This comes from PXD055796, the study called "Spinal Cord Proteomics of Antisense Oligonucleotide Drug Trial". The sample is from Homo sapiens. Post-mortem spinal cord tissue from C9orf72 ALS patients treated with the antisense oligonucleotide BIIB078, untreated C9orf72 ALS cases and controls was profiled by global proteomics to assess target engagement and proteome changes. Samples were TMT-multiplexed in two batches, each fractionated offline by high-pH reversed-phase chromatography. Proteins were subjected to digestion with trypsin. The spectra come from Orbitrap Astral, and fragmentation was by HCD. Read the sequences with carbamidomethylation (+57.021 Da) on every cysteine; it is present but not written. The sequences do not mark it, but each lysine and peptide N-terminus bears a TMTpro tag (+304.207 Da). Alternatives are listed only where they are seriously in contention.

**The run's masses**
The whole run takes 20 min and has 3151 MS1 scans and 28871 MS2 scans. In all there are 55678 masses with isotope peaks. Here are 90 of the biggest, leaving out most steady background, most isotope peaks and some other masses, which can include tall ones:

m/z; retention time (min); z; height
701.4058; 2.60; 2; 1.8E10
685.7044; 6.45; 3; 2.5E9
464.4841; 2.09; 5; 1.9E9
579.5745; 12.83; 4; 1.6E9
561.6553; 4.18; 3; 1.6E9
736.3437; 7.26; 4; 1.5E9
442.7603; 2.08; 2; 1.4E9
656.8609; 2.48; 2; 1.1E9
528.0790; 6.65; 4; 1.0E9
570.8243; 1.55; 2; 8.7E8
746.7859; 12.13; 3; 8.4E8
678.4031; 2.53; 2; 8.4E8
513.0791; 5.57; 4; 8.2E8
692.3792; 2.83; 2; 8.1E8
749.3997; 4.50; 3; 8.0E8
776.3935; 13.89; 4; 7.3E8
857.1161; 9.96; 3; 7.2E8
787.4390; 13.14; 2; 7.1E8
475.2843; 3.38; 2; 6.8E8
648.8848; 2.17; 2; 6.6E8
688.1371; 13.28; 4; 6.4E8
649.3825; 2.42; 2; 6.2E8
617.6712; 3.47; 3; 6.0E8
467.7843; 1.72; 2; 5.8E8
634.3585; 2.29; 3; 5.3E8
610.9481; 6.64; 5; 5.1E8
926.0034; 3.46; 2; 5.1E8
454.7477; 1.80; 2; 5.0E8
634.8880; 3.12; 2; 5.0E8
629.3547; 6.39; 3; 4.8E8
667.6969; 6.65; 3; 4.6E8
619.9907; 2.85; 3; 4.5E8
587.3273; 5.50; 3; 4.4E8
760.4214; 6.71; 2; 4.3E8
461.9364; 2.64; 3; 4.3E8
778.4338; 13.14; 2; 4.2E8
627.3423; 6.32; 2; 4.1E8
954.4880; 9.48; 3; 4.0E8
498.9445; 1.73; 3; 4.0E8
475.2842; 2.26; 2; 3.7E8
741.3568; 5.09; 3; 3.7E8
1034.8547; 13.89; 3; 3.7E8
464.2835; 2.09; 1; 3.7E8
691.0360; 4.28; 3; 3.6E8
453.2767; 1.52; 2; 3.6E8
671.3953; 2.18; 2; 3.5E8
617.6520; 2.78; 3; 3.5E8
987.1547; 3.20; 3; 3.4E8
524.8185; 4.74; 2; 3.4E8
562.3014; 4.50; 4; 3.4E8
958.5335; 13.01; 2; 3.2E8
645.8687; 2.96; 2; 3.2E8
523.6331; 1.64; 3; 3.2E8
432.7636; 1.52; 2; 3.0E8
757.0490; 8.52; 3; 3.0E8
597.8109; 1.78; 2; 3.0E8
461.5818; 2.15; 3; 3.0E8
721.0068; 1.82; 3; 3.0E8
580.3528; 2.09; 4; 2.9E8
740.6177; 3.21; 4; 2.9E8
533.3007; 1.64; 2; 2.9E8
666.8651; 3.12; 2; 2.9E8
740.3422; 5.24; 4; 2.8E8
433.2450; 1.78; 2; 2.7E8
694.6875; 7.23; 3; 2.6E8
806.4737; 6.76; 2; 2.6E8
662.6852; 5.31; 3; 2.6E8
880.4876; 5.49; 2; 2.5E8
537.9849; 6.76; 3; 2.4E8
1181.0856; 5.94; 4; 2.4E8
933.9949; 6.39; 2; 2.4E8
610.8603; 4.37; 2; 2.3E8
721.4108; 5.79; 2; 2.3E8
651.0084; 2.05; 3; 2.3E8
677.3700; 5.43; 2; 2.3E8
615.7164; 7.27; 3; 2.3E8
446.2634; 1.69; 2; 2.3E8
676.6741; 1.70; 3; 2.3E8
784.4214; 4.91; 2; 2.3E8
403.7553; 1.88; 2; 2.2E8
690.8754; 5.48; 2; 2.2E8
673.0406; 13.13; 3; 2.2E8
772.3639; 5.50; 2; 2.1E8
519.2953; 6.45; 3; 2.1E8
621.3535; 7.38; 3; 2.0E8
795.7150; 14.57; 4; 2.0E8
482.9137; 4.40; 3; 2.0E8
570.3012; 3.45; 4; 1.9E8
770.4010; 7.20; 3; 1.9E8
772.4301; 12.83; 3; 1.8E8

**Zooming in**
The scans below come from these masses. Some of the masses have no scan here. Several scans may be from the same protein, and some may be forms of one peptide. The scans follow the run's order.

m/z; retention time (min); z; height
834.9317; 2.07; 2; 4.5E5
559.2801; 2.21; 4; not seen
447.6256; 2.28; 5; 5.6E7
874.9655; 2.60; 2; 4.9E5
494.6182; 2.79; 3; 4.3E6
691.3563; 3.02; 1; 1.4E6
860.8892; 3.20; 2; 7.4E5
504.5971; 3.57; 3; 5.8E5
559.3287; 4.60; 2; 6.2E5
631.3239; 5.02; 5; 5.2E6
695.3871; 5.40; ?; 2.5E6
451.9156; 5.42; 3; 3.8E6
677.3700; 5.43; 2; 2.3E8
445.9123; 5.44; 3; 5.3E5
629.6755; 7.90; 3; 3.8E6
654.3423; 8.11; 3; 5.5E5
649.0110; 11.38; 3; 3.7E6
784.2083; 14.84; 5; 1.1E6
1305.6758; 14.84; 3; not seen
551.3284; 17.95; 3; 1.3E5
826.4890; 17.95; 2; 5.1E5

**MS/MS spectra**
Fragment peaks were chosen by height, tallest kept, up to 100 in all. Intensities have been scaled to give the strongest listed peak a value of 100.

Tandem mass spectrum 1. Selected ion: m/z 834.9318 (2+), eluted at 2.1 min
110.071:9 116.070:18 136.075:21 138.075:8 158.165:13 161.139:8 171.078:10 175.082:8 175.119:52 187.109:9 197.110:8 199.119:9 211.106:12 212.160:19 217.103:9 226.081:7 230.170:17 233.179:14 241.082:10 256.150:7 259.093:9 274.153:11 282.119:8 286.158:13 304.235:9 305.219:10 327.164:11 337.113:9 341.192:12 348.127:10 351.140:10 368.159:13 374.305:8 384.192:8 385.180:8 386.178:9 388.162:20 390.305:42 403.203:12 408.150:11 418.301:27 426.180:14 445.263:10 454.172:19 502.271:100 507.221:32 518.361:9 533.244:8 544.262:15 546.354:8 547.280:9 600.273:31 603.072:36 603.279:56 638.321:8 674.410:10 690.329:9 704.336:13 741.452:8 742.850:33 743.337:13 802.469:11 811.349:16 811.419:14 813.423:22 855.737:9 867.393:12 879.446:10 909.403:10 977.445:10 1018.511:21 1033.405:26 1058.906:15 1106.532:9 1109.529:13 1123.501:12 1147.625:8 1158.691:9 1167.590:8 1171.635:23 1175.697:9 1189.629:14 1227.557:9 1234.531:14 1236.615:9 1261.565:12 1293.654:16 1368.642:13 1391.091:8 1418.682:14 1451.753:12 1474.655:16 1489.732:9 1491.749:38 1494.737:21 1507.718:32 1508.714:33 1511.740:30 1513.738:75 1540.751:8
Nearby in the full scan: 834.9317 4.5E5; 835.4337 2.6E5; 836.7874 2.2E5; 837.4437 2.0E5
Peptide call: IQQQYSDVNNR
Assignment confidence: firm
Competing matches: none in contention
Annotation: 136.075 [Y immonium], 175.119 [y1], 385.180 [internal QQQ], 386.178 [y3-NH3], 390.305 [a1], 403.203 [y3], 418.301 [b1], 502.271 [y4], 507.221 [internal QQYS], 518.361 [a2], 546.354 [b2], 600.273 [y5-NH3], 674.410 [b3], 704.336 [y6], 802.469 [b4], 867.393 [y7], 977.445 [y8-H2O], 1123.501 [y9], 1167.590 [b7], 1234.531 [y10-NH3], 1494.737 [b10]

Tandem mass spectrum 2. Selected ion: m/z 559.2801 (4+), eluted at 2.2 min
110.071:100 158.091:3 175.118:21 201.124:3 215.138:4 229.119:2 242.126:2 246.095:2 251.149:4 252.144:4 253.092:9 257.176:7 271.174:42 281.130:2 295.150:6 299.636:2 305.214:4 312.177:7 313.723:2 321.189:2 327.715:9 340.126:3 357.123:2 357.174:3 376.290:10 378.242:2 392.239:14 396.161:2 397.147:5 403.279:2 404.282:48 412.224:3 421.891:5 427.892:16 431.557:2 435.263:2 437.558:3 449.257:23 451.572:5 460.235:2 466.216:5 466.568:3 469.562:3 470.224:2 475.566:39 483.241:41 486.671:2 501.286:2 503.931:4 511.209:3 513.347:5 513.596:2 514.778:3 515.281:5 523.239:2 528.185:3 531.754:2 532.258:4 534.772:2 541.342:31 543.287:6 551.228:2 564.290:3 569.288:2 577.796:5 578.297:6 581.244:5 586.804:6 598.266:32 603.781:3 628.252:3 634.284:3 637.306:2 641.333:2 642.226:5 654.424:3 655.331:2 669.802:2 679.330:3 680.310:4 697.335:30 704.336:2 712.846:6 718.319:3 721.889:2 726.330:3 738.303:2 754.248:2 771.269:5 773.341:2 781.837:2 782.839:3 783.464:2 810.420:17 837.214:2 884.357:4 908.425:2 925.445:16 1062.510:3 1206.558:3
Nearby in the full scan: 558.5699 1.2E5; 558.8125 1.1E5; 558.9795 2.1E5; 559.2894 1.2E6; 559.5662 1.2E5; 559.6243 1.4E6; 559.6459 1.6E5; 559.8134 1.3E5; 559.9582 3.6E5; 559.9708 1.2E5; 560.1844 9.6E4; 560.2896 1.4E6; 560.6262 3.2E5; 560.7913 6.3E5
Peptide call: VHLENMGSHDIVDGNHR
Assignment confidence: firm
Competing matches: none in contention
Annotation: 110.071 [H immonium], 158.091 [y1-NH3], 175.118 [y1], 201.124 [internal DI-CO], 229.119 [internal DI], 242.126 [y4²⁺], 251.149 [internal HL], 253.092 [internal HD], 271.174 [b2²⁺], 295.150 [y2-NH3], 299.636 [y5²⁺], 305.214 [cleaved tag], 312.177 [y2], 327.715 [b3²⁺], 340.126 [internal SHD], 357.174 [internal LEN], 376.290 [a1], 392.239 [b4²⁺], 397.147 [internal GSHD], 404.282 [b1], 449.257 [b5²⁺], 466.216 [y4-NH3], 475.566 [b10³⁺], 483.241 [y4], 513.347 [a2], 514.778 [b6²⁺], 523.239 [y9-NH3²⁺], 531.754 [y9²⁺], 534.772 [b7-NH3²⁺], 541.342 [b2], 543.287 [b7²⁺], 577.796 [b8-H2O²⁺], 578.297 [b8-NH3²⁺], 581.244 [y5-NH3], 586.804 [b8²⁺], 598.266 [y5], 603.781 [y11²⁺], 654.424 [b3], 655.331 [b9²⁺], 679.330 [y6-H2O], 680.310 [y6-NH3], 697.335 [y6], 704.336 [b10-NH3²⁺], 712.846 [b10²⁺], 726.330 [y13²⁺], 781.837 [y14-H2O²⁺], 783.464 [b4], 810.420 [y7], 908.425 [y8-NH3], 925.445 [y8], 1062.510 [y9], 1206.558 [y11]

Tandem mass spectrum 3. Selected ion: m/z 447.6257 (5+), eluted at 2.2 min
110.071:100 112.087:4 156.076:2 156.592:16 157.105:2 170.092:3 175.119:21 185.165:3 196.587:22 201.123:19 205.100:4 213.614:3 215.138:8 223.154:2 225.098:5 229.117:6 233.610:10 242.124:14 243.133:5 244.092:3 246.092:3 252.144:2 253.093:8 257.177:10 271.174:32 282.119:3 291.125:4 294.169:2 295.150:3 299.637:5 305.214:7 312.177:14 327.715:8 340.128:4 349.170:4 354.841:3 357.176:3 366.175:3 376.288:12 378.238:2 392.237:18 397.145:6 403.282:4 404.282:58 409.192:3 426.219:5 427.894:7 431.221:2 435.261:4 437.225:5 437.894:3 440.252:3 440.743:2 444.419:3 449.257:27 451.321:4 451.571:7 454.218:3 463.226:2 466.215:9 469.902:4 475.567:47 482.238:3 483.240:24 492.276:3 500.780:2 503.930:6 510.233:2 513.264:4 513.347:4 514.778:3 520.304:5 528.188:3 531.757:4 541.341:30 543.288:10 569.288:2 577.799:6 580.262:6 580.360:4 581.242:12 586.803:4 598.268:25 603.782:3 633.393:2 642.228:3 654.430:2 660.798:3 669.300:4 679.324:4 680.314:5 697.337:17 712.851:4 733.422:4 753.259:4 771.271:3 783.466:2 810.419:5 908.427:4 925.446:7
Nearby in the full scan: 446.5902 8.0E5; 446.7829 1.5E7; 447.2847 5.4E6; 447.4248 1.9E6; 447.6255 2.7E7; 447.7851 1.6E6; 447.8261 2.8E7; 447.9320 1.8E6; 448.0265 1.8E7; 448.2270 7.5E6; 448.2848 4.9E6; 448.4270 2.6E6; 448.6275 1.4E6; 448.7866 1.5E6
The same neutral mass as scan 2, at another charge and at about the same time. Shared peaks include that scan's y4²⁺, y5, y5²⁺, y6, y7, y8, y9²⁺ and y11²⁺.
Peptide call: VHLENMGSHDIVDGNHR
Assignment confidence: firm
Competing matches: none in contention
Annotation: 110.071 [H immonium], 112.087 [R-NH3 immonium], 156.592 [y2²⁺], 175.119 [y1], 201.123 [internal DI-CO], 205.100 [y3-NH3²⁺], 213.614 [y3²⁺], 215.138 [internal LE-CO], 225.098 [internal SH], 229.117 [internal DI], 233.610 [y4-NH3²⁺], 242.124 [y4²⁺], 243.133 [internal LE], 244.092 [internal EN], 246.092 [internal NM], 253.093 [internal HD], 271.174 [b2²⁺], 282.119 [internal GSH], 291.125 [y5-NH3²⁺], 294.169 [y2-H2O], 295.150 [y2-NH3], 299.637 [y5²⁺], 305.214 [cleaved tag], 312.177 [y2], 327.715 [b3²⁺], 349.170 [y6²⁺], 354.841 [y9³⁺], 357.176 [internal LEN], 366.175 [internal HDI], 376.288 [a1], 392.237 [b4²⁺], 397.145 [internal GSHD], 404.282 [b1], 409.192 [y3-NH3], 426.219 [y3], 437.225 [b9³⁺], 440.252 [b5-H2O²⁺], 440.743 [b5-NH3²⁺], 449.257 [b5²⁺], 454.218 [y8-H2O²⁺], 463.226 [y8²⁺], 466.215 [y4-NH3], 475.567 [b10³⁺], 483.240 [y4], 513.264 [b11³⁺], 513.347 [a2], 514.778 [b6²⁺], 531.757 [y9²⁺], 541.341 [b2], 543.288 [b7²⁺], 577.799 [b8-H2O²⁺], 580.262 [y5-H2O], 581.242 [y5-NH3], 586.803 [b8²⁺], 598.268 [y5], 603.782 [y11²⁺], 654.430 [b3], 669.300 [y12²⁺], 679.324 [y6-H2O], 680.314 [y6-NH3], 697.337 [y6], 712.851 [b10²⁺], 783.466 [b4], 810.419 [y7], 908.427 [y8-NH3], 925.446 [y8]

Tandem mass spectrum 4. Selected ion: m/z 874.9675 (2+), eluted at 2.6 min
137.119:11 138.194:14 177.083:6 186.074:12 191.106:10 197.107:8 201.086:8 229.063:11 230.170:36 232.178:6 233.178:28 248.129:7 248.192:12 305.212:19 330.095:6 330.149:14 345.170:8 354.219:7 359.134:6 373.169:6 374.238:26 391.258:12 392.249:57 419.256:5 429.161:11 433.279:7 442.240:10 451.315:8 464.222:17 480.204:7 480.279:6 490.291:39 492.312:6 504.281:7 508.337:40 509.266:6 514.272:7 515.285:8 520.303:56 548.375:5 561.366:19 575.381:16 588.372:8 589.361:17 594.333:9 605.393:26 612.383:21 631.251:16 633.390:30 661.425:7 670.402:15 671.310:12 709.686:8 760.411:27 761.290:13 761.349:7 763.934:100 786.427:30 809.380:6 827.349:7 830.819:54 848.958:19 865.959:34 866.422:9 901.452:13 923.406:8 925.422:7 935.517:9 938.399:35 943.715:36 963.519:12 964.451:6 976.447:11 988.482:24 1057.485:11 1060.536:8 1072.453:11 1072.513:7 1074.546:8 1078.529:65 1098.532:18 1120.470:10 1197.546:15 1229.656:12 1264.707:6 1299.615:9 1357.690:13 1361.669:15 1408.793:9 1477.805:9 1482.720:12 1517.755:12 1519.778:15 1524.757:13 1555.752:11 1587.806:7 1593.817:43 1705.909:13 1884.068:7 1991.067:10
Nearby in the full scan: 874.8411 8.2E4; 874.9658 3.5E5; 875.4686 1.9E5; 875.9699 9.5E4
Peptide call: SQIQSDDYGK
Assignment confidence: firm
Competing matches: none in contention
Annotation: 305.212 [cleaved tag], 392.249 [b1], 451.315 [y1], 492.312 [a2], 508.337 [y2], 520.303 [b2], 605.393 [a3], 633.390 [b3], 786.427 [y4], 865.959 [parent-H2O²⁺], 901.452 [y5], 963.519 [b6], 988.482 [y6], 1060.536 [b7-H2O], 1078.529 [b7], 1098.532 [y7-H2O], 1229.656 [y8], 1357.690 [y9]

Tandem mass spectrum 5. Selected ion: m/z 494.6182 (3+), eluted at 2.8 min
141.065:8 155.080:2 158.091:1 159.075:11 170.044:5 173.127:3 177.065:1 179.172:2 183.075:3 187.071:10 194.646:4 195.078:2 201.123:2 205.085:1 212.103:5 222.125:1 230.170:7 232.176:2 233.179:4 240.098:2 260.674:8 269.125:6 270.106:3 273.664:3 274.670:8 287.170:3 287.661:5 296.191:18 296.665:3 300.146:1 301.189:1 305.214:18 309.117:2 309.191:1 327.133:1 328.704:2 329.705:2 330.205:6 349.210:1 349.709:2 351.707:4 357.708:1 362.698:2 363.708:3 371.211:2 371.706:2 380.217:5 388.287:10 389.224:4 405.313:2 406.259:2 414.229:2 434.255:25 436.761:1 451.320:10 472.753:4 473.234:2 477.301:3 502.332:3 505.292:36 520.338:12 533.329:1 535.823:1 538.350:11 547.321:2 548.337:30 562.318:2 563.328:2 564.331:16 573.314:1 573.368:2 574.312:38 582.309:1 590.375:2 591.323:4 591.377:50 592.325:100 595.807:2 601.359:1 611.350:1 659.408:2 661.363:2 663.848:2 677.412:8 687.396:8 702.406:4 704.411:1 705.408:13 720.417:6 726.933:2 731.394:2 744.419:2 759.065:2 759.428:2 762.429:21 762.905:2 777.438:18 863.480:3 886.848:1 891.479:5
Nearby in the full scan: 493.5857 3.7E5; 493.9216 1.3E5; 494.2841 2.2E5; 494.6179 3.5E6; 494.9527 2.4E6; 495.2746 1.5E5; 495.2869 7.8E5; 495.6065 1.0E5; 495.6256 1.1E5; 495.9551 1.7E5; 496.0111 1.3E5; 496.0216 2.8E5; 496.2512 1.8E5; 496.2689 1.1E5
Peptide call: EASLGEAS[Dehydrated]K
Assignment confidence: good
Competing matches: none in contention
Annotation: 141.065 [internal AS[Dehydrated]], 159.075 [internal AS], 173.127 [internal SL-CO], 187.071 [internal GE], 201.123 [internal SL], 260.674 [y2²⁺], 270.106 [internal EAS[Dehydrated]], 296.191 [y3²⁺], 305.214 [cleaved tag], 351.707 [y4-H2O²⁺], 380.217 [y5-H2O²⁺], 389.224 [y5²⁺], 406.259 [a1], 434.255 [b1], 436.761 [y6-H2O²⁺], 451.320 [y1], 477.301 [a2], 502.332 [y2-H2O], 505.292 [b2], 520.338 [y2], 564.331 [a3], 573.368 [y3-H2O], 574.312 [b3-H2O], 591.377 [y3], 592.325 [b3], 677.412 [a4], 687.396 [b4-H2O], 702.406 [y4-H2O], 705.408 [b4], 720.417 [y4], 744.419 [b5-H2O], 759.428 [y5-H2O], 762.429 [b5], 777.438 [y5], 863.480 [a6], 891.479 [b6]

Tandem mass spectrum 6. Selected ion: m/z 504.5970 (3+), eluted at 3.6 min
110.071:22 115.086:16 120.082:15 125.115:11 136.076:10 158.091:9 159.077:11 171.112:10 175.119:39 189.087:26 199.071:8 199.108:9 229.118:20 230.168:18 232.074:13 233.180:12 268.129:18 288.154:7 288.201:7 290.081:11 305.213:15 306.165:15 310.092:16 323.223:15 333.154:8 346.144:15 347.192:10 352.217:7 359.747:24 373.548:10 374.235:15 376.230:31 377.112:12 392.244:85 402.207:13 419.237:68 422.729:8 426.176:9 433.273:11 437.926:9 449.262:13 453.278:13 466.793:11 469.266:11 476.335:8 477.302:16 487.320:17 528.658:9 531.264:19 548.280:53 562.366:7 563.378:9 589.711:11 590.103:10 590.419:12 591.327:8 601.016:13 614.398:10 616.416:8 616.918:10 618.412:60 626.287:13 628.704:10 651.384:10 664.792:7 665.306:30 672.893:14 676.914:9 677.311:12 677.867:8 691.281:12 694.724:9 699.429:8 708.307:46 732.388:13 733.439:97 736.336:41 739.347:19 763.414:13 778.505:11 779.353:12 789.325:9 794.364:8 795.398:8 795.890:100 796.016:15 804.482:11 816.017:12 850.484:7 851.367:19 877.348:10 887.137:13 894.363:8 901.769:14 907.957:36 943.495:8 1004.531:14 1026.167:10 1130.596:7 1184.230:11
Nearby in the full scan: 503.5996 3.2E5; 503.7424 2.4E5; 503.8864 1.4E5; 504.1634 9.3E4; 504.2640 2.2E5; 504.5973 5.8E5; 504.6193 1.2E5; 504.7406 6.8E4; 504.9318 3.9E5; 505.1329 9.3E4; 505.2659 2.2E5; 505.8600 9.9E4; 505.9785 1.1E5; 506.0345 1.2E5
Peptide call: SLLDACESR[Deamidated]R
Assignment confidence: good
Competing matches: none in contention
Annotation: 158.091 [y1-NH3], 175.119 [y1], 305.213 [cleaved tag], 346.144 [y5-NH3²⁺], 377.112 [internal CES], 392.244 [b1], 402.207 [y3-NH3], 419.237 [y3], 487.320 [b2-H2O], 548.280 [y4], 590.419 [a3], 618.412 [b3], 691.281 [y5-NH3], 708.307 [y5], 733.439 [b4], 779.353 [y6], 804.482 [b5], 877.348 [y7-NH3], 894.363 [y7]

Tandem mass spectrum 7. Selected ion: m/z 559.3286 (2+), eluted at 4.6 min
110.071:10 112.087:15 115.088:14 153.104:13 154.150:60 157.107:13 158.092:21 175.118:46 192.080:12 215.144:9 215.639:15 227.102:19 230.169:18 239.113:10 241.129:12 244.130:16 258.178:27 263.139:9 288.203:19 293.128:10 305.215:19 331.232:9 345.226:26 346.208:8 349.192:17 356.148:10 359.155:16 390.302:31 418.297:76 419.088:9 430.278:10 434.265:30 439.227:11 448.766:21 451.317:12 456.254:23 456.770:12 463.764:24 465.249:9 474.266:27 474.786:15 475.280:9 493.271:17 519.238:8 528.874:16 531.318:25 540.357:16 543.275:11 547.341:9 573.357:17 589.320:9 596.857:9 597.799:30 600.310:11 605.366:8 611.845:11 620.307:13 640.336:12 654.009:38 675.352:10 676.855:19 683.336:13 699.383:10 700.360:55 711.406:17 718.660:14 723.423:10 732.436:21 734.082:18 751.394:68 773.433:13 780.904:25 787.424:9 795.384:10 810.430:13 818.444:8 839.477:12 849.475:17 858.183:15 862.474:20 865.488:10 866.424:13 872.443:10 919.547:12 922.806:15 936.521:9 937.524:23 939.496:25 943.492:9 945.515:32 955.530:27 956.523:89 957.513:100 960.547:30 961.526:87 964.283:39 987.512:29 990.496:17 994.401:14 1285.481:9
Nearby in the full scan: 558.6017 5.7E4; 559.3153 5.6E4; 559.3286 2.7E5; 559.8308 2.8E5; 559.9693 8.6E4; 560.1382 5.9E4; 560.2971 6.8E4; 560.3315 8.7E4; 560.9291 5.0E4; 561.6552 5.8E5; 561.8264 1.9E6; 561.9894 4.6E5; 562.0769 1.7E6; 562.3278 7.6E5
Peptide call: LPEELGR
Assignment confidence: speculative
Competing matches: none in contention
Annotation: 112.087 [R-NH3 immonium], 157.107 [y1-H2O], 158.092 [y1-NH3], 175.118 [y1], 305.215 [cleaved tag], 345.226 [y3], 390.302 [a1], 418.297 [b1], 456.254 [y4-H2O], 474.266 [y4], 683.336 [y6-NH3], 700.360 [y6], 773.433 [b4]

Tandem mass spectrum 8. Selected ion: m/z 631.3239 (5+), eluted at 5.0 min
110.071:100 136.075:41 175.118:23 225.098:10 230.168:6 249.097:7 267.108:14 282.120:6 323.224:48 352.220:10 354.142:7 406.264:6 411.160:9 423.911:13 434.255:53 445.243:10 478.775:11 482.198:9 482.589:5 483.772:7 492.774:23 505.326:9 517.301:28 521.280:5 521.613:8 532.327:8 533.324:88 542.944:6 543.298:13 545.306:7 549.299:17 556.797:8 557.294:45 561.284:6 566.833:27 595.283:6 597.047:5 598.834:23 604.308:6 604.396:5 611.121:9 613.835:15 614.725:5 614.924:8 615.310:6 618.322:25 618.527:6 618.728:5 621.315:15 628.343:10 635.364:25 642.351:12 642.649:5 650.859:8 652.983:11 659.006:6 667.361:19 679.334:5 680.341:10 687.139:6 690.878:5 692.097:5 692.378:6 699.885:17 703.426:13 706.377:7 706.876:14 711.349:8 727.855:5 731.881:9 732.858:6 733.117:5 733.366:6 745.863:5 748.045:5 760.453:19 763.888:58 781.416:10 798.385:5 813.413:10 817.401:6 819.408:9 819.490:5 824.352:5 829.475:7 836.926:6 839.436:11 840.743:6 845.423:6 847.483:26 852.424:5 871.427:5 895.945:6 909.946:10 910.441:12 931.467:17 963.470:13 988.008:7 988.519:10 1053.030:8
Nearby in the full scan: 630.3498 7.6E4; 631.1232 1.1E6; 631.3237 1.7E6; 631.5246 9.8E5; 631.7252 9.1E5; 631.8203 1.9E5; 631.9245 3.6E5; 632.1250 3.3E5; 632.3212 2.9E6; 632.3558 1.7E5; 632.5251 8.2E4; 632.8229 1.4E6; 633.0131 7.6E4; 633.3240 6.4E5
Peptide call: EVVAGSHELGQDYEHVTM[Oxidation]LQERFR as its M+2 isotope
Assignment confidence: good
Competing matches: none in contention
Annotation: 110.071 [H immonium], 136.075 [Y immonium], 175.118 [y1], 225.098 [internal SH], 249.097 [internal HE-H2O], 267.108 [internal HE], 282.120 [internal GSH], 354.142 [internal SHE], 406.264 [a1], 411.160 [internal GSHE], 434.255 [b1], 483.772 [b7-H2O²⁺], 492.774 [b7²⁺], 505.326 [a2], 533.324 [b2], 557.294 [b8²⁺], 604.396 [a3], 613.835 [b9²⁺], 642.351 [b10²⁺], 703.426 [b4], 706.377 [b11²⁺], 706.876 [b11²⁺+i], 760.453 [b5], 763.888 [b12²⁺], 819.490 [a6], 829.475 [b6-H2O], 845.423 [b13²⁺], 847.483 [b6], 909.946 [b14²⁺], 910.441 [b14²⁺+i]

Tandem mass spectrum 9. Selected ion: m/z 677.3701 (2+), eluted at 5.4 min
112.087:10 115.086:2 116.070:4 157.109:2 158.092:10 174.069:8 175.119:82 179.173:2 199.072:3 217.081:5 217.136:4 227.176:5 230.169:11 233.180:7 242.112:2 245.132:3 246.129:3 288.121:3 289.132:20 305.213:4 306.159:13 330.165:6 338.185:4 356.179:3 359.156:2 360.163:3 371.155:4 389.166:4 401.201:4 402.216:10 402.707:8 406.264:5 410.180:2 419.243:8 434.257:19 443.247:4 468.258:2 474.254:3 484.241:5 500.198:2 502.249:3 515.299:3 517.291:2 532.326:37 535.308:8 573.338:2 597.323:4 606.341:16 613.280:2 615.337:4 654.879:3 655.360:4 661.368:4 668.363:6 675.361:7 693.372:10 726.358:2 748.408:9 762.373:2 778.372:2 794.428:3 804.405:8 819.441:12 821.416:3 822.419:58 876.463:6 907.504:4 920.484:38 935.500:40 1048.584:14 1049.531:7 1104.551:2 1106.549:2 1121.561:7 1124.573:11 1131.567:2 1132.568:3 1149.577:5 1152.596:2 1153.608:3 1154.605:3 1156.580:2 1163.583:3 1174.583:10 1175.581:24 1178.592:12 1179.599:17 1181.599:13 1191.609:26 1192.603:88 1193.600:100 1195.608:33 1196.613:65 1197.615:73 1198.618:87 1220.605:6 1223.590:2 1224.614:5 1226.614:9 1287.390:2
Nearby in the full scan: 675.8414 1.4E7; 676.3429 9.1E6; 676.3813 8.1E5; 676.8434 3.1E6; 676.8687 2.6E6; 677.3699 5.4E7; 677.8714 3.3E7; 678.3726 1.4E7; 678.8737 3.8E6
Peptide call: ETASELLMR
Assignment confidence: firm
Competing matches: none in contention
Annotation: 112.087 [R-NH3 immonium], 157.109 [y1-H2O], 158.092 [y1-NH3], 175.119 [y1], 288.121 [internal ASE], 289.132 [y2-NH3], 305.213 [cleaved tag], 306.159 [y2], 330.165 [internal SEL], 389.166 [internal TASE], 401.201 [internal ASEL], 402.216 [y3-NH3], 406.264 [a1], 419.243 [y3], 434.257 [b1], 443.247 [internal SELL], 515.299 [y4-NH3], 517.291 [b2-H2O], 532.326 [y4], 535.308 [b2], 606.341 [b3], 661.368 [y5], 668.363 [parent-H2O²⁺], 675.361 [b4-H2O], 693.372 [b4], 748.408 [y6], 804.405 [b5-H2O], 819.441 [y7], 822.419 [b5], 907.504 [a6], 920.484 [y8], 935.500 [b6], 1048.584 [b7]

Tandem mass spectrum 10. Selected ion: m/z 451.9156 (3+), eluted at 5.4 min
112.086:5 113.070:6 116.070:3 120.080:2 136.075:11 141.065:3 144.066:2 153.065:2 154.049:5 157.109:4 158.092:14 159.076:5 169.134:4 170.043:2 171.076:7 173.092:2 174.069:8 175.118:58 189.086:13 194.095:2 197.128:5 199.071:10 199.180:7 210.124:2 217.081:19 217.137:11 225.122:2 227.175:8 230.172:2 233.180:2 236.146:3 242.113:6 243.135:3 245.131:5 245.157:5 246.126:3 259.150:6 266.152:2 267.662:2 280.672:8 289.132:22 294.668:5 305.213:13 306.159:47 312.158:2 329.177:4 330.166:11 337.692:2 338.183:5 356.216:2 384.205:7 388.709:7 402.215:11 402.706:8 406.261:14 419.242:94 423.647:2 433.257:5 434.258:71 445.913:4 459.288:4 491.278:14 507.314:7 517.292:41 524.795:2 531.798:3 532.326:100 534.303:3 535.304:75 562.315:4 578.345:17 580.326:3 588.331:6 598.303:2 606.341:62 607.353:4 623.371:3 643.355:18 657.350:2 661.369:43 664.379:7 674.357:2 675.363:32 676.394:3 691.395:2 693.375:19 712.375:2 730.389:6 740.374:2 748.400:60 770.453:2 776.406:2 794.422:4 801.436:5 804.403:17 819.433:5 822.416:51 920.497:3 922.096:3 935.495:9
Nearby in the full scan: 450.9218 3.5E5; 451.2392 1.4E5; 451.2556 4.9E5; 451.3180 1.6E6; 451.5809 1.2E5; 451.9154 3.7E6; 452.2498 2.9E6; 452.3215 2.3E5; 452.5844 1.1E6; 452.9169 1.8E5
The same neutral mass as scan 9, at another charge and at about the same time. Recurring here: that scan's b6, y1, y2, y3, y4, y5, y6 and y7.
Peptide call: ETASELLMR
Assignment confidence: firm
Competing matches: none in contention
Annotation: 112.086 [R-NH3 immonium], 141.065 [internal AS-H2O], 157.109 [y1-H2O], 158.092 [y1-NH3], 159.076 [internal AS], 173.092 [internal TA], 175.118 [y1], 189.086 [internal SE-CO], 199.071 [internal SE-H2O], 199.180 [internal LL-CO], 210.124 [y3²⁺], 217.081 [internal SE], 217.137 [internal LM-CO], 225.122 [internal EL-H2O], 227.175 [internal LL], 243.135 [internal EL], 245.131 [internal LM], 289.132 [y2-NH3], 305.213 [cleaved tag], 306.159 [y2], 330.166 [internal SEL], 356.216 [internal ELL], 402.215 [y3-NH3], 406.261 [a1], 419.242 [y3], 434.258 [b1], 445.913 [parent-H2O³⁺], 507.314 [a2], 517.292 [b2-H2O], 532.326 [y4], 535.304 [b2], 578.345 [a3], 588.331 [b3-H2O], 606.341 [b3], 643.355 [y5-H2O], 661.369 [y5], 675.363 [b4-H2O], 693.375 [b4], 730.389 [y6-H2O], 748.400 [y6], 794.422 [a5], 804.403 [b5-H2O], 819.433 [y7], 822.416 [b5], 935.495 [b6]

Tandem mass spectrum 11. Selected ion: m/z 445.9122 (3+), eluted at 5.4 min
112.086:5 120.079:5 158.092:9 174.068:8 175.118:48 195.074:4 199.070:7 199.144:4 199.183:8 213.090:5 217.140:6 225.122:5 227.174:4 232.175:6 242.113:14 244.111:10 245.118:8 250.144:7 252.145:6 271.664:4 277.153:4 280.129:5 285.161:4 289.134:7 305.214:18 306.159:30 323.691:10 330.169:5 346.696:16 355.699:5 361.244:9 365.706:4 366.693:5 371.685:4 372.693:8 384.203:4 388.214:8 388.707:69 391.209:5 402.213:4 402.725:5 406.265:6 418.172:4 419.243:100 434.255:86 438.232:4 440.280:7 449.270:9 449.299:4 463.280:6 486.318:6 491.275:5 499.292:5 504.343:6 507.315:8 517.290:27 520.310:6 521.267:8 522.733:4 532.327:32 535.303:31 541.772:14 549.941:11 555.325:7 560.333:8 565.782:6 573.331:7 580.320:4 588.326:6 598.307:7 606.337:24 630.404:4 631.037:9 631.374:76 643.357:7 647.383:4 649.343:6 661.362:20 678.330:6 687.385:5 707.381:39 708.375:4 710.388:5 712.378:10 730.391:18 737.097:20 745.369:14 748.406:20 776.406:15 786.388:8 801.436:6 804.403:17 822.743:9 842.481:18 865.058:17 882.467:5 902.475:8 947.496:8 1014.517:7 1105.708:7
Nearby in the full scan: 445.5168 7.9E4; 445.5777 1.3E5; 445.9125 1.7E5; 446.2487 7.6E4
Relative to scan 10, the neutral mass is about 18.01 Da lighter. Recurring here: that scan's b1, b2, b3, y1, y2, y3, y4 and y5. Moved by the same mass: scan 10's b5 to 804.403, y6 to 730.391.
Peptide call: ETAS[Dehydrated]ELLMR
Assignment confidence: fair
Competing matches: ETASE[Dehydrated]LLMR, speculative
Annotation, taking the likeliest candidate: 112.086 [R-NH3 immonium], 158.092 [y1-NH3], 175.118 [y1], 199.070 [internal S[Dehydrated]E], 227.174 [internal LL], 242.113 [internal TAS[Dehydrated]], 289.134 [y2-NH3], 305.214 [cleaved tag], 306.159 [y2], 402.213 [y3-NH3], 406.265 [a1], 419.243 [y3], 434.255 [b1], 517.290 [b2-H2O], 532.327 [y4], 535.303 [b2], 588.326 [b3-H2O], 606.337 [b3], 643.357 [y5-H2O], 661.362 [y5], 712.378 [y6-H2O], 730.391 [y6], 776.406 [a5], 786.388 [b5-H2O], 804.403 [b5], 902.475 [y8]

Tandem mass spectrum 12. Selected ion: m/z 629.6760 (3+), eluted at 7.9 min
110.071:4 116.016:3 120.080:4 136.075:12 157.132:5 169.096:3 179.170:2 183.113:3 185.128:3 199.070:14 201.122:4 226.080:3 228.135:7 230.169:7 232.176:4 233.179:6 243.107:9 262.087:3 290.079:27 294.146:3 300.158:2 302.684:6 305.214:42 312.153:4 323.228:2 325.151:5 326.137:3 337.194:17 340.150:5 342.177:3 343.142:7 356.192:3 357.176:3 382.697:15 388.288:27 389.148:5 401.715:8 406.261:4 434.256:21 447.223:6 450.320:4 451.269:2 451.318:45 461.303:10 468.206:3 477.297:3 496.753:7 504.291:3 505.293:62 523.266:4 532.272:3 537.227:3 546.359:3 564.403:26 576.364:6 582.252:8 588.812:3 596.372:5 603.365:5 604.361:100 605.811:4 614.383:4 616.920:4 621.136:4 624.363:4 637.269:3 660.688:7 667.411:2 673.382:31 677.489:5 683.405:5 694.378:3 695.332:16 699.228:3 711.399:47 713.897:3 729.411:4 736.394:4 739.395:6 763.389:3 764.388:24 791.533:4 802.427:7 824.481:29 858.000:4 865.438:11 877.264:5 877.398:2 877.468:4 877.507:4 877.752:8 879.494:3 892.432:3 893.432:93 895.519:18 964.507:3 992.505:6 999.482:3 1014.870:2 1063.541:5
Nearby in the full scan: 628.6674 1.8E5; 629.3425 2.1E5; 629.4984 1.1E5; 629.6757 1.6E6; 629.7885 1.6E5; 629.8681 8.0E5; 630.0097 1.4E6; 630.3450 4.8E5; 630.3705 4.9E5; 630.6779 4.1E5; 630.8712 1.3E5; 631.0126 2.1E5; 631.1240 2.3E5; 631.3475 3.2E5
Peptide call: EAVCEVALD[Dehydrated]YK
Assignment confidence: good
Competing matches: none in contention
Annotation: 136.075 [Y immonium], 157.132 [internal AL-CO], 185.128 [internal AL], 262.087 [internal CE-CO], 290.079 [internal CE], 305.214 [cleaved tag], 389.148 [internal VCE], 406.261 [a1], 434.256 [b1], 451.318 [y1], 477.297 [a2], 505.293 [b2], 576.364 [a3], 596.372 [y2-H2O], 604.361 [b3], 614.383 [y2], 694.378 [y3-NH3], 711.399 [y3], 736.394 [a4], 764.388 [b4], 824.481 [y4], 865.438 [a5], 877.507 [y5-H2O], 893.432 [b5], 895.519 [y5], 964.507 [a6], 992.505 [b6], 1063.541 [b7]

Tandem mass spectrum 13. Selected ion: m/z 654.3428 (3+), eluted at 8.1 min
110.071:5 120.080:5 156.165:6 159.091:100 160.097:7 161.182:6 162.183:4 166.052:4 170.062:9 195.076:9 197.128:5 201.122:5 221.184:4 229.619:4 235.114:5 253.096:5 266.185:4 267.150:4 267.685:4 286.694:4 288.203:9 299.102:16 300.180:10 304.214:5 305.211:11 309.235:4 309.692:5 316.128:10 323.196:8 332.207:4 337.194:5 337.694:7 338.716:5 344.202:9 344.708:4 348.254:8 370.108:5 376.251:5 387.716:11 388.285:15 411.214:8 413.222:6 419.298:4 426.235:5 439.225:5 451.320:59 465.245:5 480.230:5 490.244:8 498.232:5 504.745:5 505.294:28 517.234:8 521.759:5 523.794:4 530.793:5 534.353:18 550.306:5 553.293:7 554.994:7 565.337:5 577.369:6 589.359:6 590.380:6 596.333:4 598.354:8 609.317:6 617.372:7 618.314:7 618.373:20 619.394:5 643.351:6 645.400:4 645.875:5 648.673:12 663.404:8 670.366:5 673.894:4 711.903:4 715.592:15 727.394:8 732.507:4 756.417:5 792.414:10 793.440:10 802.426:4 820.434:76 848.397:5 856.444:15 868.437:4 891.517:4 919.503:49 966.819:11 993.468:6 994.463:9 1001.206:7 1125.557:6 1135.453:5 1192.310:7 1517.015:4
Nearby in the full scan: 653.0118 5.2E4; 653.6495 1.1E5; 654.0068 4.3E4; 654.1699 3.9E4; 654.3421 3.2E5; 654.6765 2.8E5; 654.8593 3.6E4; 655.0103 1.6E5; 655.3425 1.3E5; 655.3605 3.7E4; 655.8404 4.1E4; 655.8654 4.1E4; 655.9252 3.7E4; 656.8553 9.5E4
Peptide call: AEISDVWEEM[Oxidation]K
Assignment confidence: firm
Competing matches: none in contention
Annotation: 159.091 [W immonium], 201.122 [internal IS], 305.211 [cleaved tag], 316.128 [internal WE], 348.254 [a1], 376.251 [b1], 451.320 [y1], 505.294 [b2], 521.759 [y5²⁺], 534.353 [y2-CH4SO], 590.380 [a3], 598.354 [y2], 618.373 [b3], 648.673 [parent-NH3³⁺], 727.394 [y3], 802.426 [b5-H2O], 820.434 [b5], 856.444 [y4], 919.503 [b6]

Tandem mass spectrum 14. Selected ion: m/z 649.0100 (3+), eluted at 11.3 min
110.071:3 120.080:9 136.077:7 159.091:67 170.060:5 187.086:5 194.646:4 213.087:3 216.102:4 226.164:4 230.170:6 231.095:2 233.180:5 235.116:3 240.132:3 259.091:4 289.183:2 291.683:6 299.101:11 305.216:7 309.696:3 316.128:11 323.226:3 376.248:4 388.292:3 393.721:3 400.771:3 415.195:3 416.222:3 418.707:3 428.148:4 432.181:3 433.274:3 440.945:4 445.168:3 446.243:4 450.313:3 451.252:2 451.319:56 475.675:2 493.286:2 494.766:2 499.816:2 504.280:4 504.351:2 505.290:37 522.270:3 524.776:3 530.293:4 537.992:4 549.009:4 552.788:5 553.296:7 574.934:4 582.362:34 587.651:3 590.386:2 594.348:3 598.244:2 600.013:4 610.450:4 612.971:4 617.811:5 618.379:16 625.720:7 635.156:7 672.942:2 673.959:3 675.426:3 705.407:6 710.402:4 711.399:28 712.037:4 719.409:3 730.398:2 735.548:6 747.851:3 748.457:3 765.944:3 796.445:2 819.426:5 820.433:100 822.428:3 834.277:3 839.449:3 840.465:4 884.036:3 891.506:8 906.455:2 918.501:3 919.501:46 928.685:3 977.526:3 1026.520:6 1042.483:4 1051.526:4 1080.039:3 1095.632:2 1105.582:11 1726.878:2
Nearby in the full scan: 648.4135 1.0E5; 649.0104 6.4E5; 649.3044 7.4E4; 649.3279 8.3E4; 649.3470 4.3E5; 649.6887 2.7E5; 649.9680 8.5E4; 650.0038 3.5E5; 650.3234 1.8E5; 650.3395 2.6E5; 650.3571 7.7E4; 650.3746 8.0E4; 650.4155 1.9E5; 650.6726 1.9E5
Against scan 13, the neutral mass is about 16.00 Da lighter. The peaks in common include that scan's b1, b2, b3, b5, b6 and y1. Shifted by that mass: that scan's y2 to 582.362, y3 to 711.399.
Peptide call: AEISDVWEEMK
Assignment confidence: firm
Competing matches: none in contention
Annotation: 159.091 [W immonium], 226.164 [y1²⁺], 231.095 [internal EE-CO], 259.091 [internal EE], 291.683 [y2²⁺], 316.128 [internal WE], 376.248 [b1], 415.195 [internal VWE], 445.168 [internal WEE], 451.319 [y1], 505.290 [b2], 582.362 [y2], 590.386 [a3], 618.379 [b3], 705.407 [b4], 711.399 [y3], 820.433 [b5], 822.428 [y4-H2O], 891.506 [a6], 919.501 [b6], 1026.520 [y5], 1105.582 [b7]

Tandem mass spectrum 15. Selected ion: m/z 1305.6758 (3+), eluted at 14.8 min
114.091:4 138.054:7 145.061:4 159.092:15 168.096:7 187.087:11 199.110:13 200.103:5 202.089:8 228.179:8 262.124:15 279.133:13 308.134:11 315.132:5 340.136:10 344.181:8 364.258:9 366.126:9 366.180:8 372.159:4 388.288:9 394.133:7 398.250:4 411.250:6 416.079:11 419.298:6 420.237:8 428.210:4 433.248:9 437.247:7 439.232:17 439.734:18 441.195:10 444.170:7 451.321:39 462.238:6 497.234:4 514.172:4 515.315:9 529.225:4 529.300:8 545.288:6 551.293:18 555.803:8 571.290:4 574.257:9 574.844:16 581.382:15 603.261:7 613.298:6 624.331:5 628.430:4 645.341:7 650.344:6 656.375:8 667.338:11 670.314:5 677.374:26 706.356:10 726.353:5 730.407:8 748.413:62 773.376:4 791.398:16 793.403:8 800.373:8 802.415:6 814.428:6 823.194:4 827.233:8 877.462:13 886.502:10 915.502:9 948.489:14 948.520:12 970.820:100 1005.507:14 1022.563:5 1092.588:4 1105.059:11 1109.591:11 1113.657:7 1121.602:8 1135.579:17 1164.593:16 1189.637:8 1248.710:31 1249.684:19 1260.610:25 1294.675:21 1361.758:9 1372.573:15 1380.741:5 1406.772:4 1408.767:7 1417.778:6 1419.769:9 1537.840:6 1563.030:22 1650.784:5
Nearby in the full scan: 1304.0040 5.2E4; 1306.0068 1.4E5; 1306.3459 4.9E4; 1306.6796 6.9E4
Peptide call: DASVAEAWLLGQEPYLSSREIGQSVDEVEK as its M+1 isotope
Assignment confidence: fair
Competing matches: DASVAEAWLLGQ[Deamidated]EPYLSSREIGQSVDEVEK, speculative
Annotation, taking the likeliest candidate: 159.092 [W immonium], 420.237 [b1], 428.210 [internal LGQE], 451.321 [y1], 677.374 [b4], 730.407 [b5-H2O], 748.413 [b5], 877.462 [b6], 948.489 [b7], 1022.563 [y6], 1092.588 [y7-NH3], 1109.591 [y7], 1189.637 [b19²⁺], 1294.675 [y9], 1417.778 [b11]

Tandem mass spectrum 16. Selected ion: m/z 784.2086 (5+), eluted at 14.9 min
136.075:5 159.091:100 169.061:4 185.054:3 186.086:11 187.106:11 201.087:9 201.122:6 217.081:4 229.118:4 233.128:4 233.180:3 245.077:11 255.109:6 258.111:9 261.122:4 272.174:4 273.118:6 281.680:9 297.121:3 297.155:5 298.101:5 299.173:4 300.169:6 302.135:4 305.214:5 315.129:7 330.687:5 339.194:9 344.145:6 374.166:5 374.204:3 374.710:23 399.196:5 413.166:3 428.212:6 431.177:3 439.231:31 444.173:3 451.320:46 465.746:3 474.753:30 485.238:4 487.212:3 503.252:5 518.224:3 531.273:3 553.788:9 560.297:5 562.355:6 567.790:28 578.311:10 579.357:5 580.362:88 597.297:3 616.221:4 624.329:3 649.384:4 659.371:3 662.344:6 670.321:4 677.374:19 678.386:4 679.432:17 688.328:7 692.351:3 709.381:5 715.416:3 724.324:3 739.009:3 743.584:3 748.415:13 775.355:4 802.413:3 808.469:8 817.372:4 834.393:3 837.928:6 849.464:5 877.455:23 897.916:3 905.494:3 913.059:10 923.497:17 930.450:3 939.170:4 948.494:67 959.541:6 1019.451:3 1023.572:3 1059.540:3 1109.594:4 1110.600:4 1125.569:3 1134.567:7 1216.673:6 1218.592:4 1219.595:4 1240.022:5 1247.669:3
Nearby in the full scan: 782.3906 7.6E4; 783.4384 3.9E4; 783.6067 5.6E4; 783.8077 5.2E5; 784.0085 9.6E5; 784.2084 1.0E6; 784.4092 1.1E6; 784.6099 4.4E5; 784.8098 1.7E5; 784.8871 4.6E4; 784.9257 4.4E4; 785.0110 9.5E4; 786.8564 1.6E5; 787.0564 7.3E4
Peptide call: DASVAEAWLLGQEPYLSSREIGQ[Deamidated]SVDEVEK as its M+2 isotope
Assignment confidence: tentative
Competing matches: DASVAEAWLLGQ[Deamidated]EPYLSSREIGQSVDEVEK as its M+2 isotope, speculative; DASVAEAWLLGQEPYLSSREIGQSVDEVEK as its M+3 isotope, speculative
Annotation, taking the likeliest candidate: 136.075 [Y immonium], 159.091 [W immonium], 186.086 [internal GQ], 187.106 [internal SV], 201.087 [internal AE], 201.122 [internal LS], 217.081 [internal Q[Deamidated]S], 229.118 [internal EV], 233.128 [internal PY-CO], 245.077 [internal DE], 261.122 [internal PY], 272.174 [internal WL-CO], 281.680 [y2-H2O²⁺], 297.121 [internal GQE-H2O], 299.173 [internal LGQ], 300.169 [internal WL], 302.135 [internal SVD], 305.214 [cleaved tag], 315.129 [internal GQE], 344.145 [internal VDE], 374.204 [internal PYL], 428.212 [internal LGQE], 431.177 [internal Q[Deamidated]SVD], 451.320 [y1], 503.252 [internal EPYL], 518.224 [internal QEPY], 560.297 [b3-H2O], 562.355 [y2-H2O], 578.311 [b3], 580.362 [y2], 649.384 [a4], 659.371 [b4-H2O], 677.374 [b4], 679.432 [y3], 748.415 [b5], 808.469 [y4], 849.464 [a6], 877.455 [b6], 905.494 [y5-H2O], 923.497 [y5], 948.494 [b7], 1109.594 [y7], 1110.600 [y7+i], 1134.567 [b8], 1247.669 [b9]

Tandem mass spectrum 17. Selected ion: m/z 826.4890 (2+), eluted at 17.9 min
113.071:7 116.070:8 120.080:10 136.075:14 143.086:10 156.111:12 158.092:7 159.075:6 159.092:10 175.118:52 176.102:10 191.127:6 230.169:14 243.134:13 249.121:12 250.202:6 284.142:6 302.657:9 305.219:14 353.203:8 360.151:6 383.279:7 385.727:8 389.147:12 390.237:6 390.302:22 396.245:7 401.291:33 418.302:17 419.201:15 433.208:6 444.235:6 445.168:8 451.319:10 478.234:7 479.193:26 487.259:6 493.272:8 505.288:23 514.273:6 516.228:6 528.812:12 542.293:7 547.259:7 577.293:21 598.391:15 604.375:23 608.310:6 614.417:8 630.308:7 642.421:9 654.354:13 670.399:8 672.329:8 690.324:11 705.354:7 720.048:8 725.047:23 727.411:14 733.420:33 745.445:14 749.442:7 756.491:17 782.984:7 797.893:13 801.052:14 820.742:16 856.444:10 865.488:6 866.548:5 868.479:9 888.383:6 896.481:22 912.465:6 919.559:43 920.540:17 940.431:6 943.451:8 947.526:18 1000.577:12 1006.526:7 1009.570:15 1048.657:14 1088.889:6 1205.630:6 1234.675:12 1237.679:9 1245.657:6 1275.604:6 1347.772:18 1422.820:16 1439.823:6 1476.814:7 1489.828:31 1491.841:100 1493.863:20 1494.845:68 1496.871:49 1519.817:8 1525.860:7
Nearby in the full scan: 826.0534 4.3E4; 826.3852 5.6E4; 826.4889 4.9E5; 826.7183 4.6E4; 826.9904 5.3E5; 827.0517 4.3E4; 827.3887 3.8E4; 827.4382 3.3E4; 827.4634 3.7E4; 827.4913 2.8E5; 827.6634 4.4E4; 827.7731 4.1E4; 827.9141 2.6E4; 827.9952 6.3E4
Peptide call: LWEYLLELLR
Assignment confidence: firm
Competing matches: none in contention
Annotation: 136.075 [Y immonium], 158.092 [y1-NH3], 159.092 [W immonium], 175.118 [y1], 390.237 [internal YLL], 390.302 [a1], 401.291 [y3], 418.302 [b1], 479.193 [internal WEY], 604.375 [b2], 733.420 [b3], 756.491 [y6], 896.481 [b4], 919.559 [y7], 1009.570 [b5], 1234.675 [y9]

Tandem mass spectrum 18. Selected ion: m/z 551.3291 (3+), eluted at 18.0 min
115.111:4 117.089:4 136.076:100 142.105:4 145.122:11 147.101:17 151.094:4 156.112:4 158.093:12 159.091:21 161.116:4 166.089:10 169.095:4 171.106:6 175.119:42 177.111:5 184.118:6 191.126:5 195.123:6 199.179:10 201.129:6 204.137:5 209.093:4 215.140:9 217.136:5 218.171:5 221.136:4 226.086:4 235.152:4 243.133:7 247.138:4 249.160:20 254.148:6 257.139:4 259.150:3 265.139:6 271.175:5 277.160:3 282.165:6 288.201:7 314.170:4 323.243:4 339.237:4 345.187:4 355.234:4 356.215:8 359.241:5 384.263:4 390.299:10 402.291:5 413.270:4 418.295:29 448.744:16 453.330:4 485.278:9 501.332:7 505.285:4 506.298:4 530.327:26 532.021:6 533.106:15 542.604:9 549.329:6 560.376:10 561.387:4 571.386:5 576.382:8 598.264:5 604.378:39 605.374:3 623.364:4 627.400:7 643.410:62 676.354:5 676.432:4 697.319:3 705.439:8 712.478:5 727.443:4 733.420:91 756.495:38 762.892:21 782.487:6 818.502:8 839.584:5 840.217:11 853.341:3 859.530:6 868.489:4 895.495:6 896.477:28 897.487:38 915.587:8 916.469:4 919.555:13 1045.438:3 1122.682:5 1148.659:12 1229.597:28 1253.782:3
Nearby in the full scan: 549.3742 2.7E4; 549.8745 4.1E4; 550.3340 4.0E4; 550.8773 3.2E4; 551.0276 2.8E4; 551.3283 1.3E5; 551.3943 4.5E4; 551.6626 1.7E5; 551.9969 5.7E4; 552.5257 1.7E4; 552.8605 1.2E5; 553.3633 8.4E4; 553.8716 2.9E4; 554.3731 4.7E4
Same neutral mass as scan 17, in a different charge state and at about the same time. The peaks in common include that scan's b1, b2, b3, b4, y1, y6 and y7.
Peptide call: LWEYLLELLR
Assignment confidence: firm
Competing matches: none in contention
Annotation: 136.076 [Y immonium], 158.093 [y1-NH3], 159.091 [W immonium], 175.119 [y1], 243.133 [internal LE], 271.175 [y2-NH3], 288.201 [y2], 356.215 [internal LLE], 384.263 [y3-NH3], 390.299 [a1], 418.295 [b1], 530.327 [y4], 576.382 [a2], 604.378 [b2], 643.410 [y5], 733.420 [b3], 756.495 [y6], 868.489 [a4], 896.477 [b4], 919.555 [y7]

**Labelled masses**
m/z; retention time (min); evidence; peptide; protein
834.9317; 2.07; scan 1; IQQQYSDVNNR; SPTBN1
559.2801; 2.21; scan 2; VHLENMGSHDIVDGNHR; SPTBN1 (or a close relative)
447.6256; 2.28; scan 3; VHLENMGSHDIVDGNHR; SPTBN1 (or a close relative)
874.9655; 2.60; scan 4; SQIQSDDYGK; SPTBN1
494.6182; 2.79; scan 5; EASLGEAS[Dehydrated]K; SPTBN1
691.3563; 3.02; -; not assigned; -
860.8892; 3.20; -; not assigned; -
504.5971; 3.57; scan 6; SLLDACESR[Deamidated]R; SPTBN1
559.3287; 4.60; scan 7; LPEELGR (only a guess); SPTBN1 (or a close relative), if the peptide is right
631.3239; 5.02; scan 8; EVVAGSHELGQDYEHVTM[Oxidation]LQERFR as its M+2 isotope; SPTBN1
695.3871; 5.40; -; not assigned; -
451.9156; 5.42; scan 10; ETASELLMR; SPTBN1
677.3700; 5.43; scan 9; ETASELLMR; SPTBN1
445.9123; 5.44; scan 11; ETAS[Dehydrated]ELLMR (site uncertain); SPTBN1
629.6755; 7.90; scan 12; EAVCEVALD[Dehydrated]YK; SPTBN1
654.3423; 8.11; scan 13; AEISDVWEEM[Oxidation]K; SPTBN1
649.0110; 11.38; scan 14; AEISDVWEEMK; SPTBN1
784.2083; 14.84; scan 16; DASVAEAWLLGQEPYLSSREIGQ[Deamidated]SVDEVEK as its M+2 isotope (uncertain); SPTBN1
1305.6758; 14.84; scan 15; DASVAEAWLLGQEPYLSSREIGQSVDEVEK as its M+1 isotope (uncertain); SPTBN1
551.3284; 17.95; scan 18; LWEYLLELLR; SPTBN1
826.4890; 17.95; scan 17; LWEYLLELLR; SPTBN1

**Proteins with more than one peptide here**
- Scans 1, 2, 3, 4, 5, 6, 8, 9, 10, 11, 12, 13, 14, 15, 16, 17 and 18: 11 peptides of Spectrin beta chain, non-erythrocytic 1 (SPTBN1, Q01082). These scans cover residues 14-24, 128-144, 509-518, 1038-1048, 1055-1063, 1262-1270, 1401-1410, 1718-1741, 1895-1904, 2025-2054 and 2259-2269 of its 2364 residues. 1 of the peptides could also come from a close relative. Scan 7 may belong here too.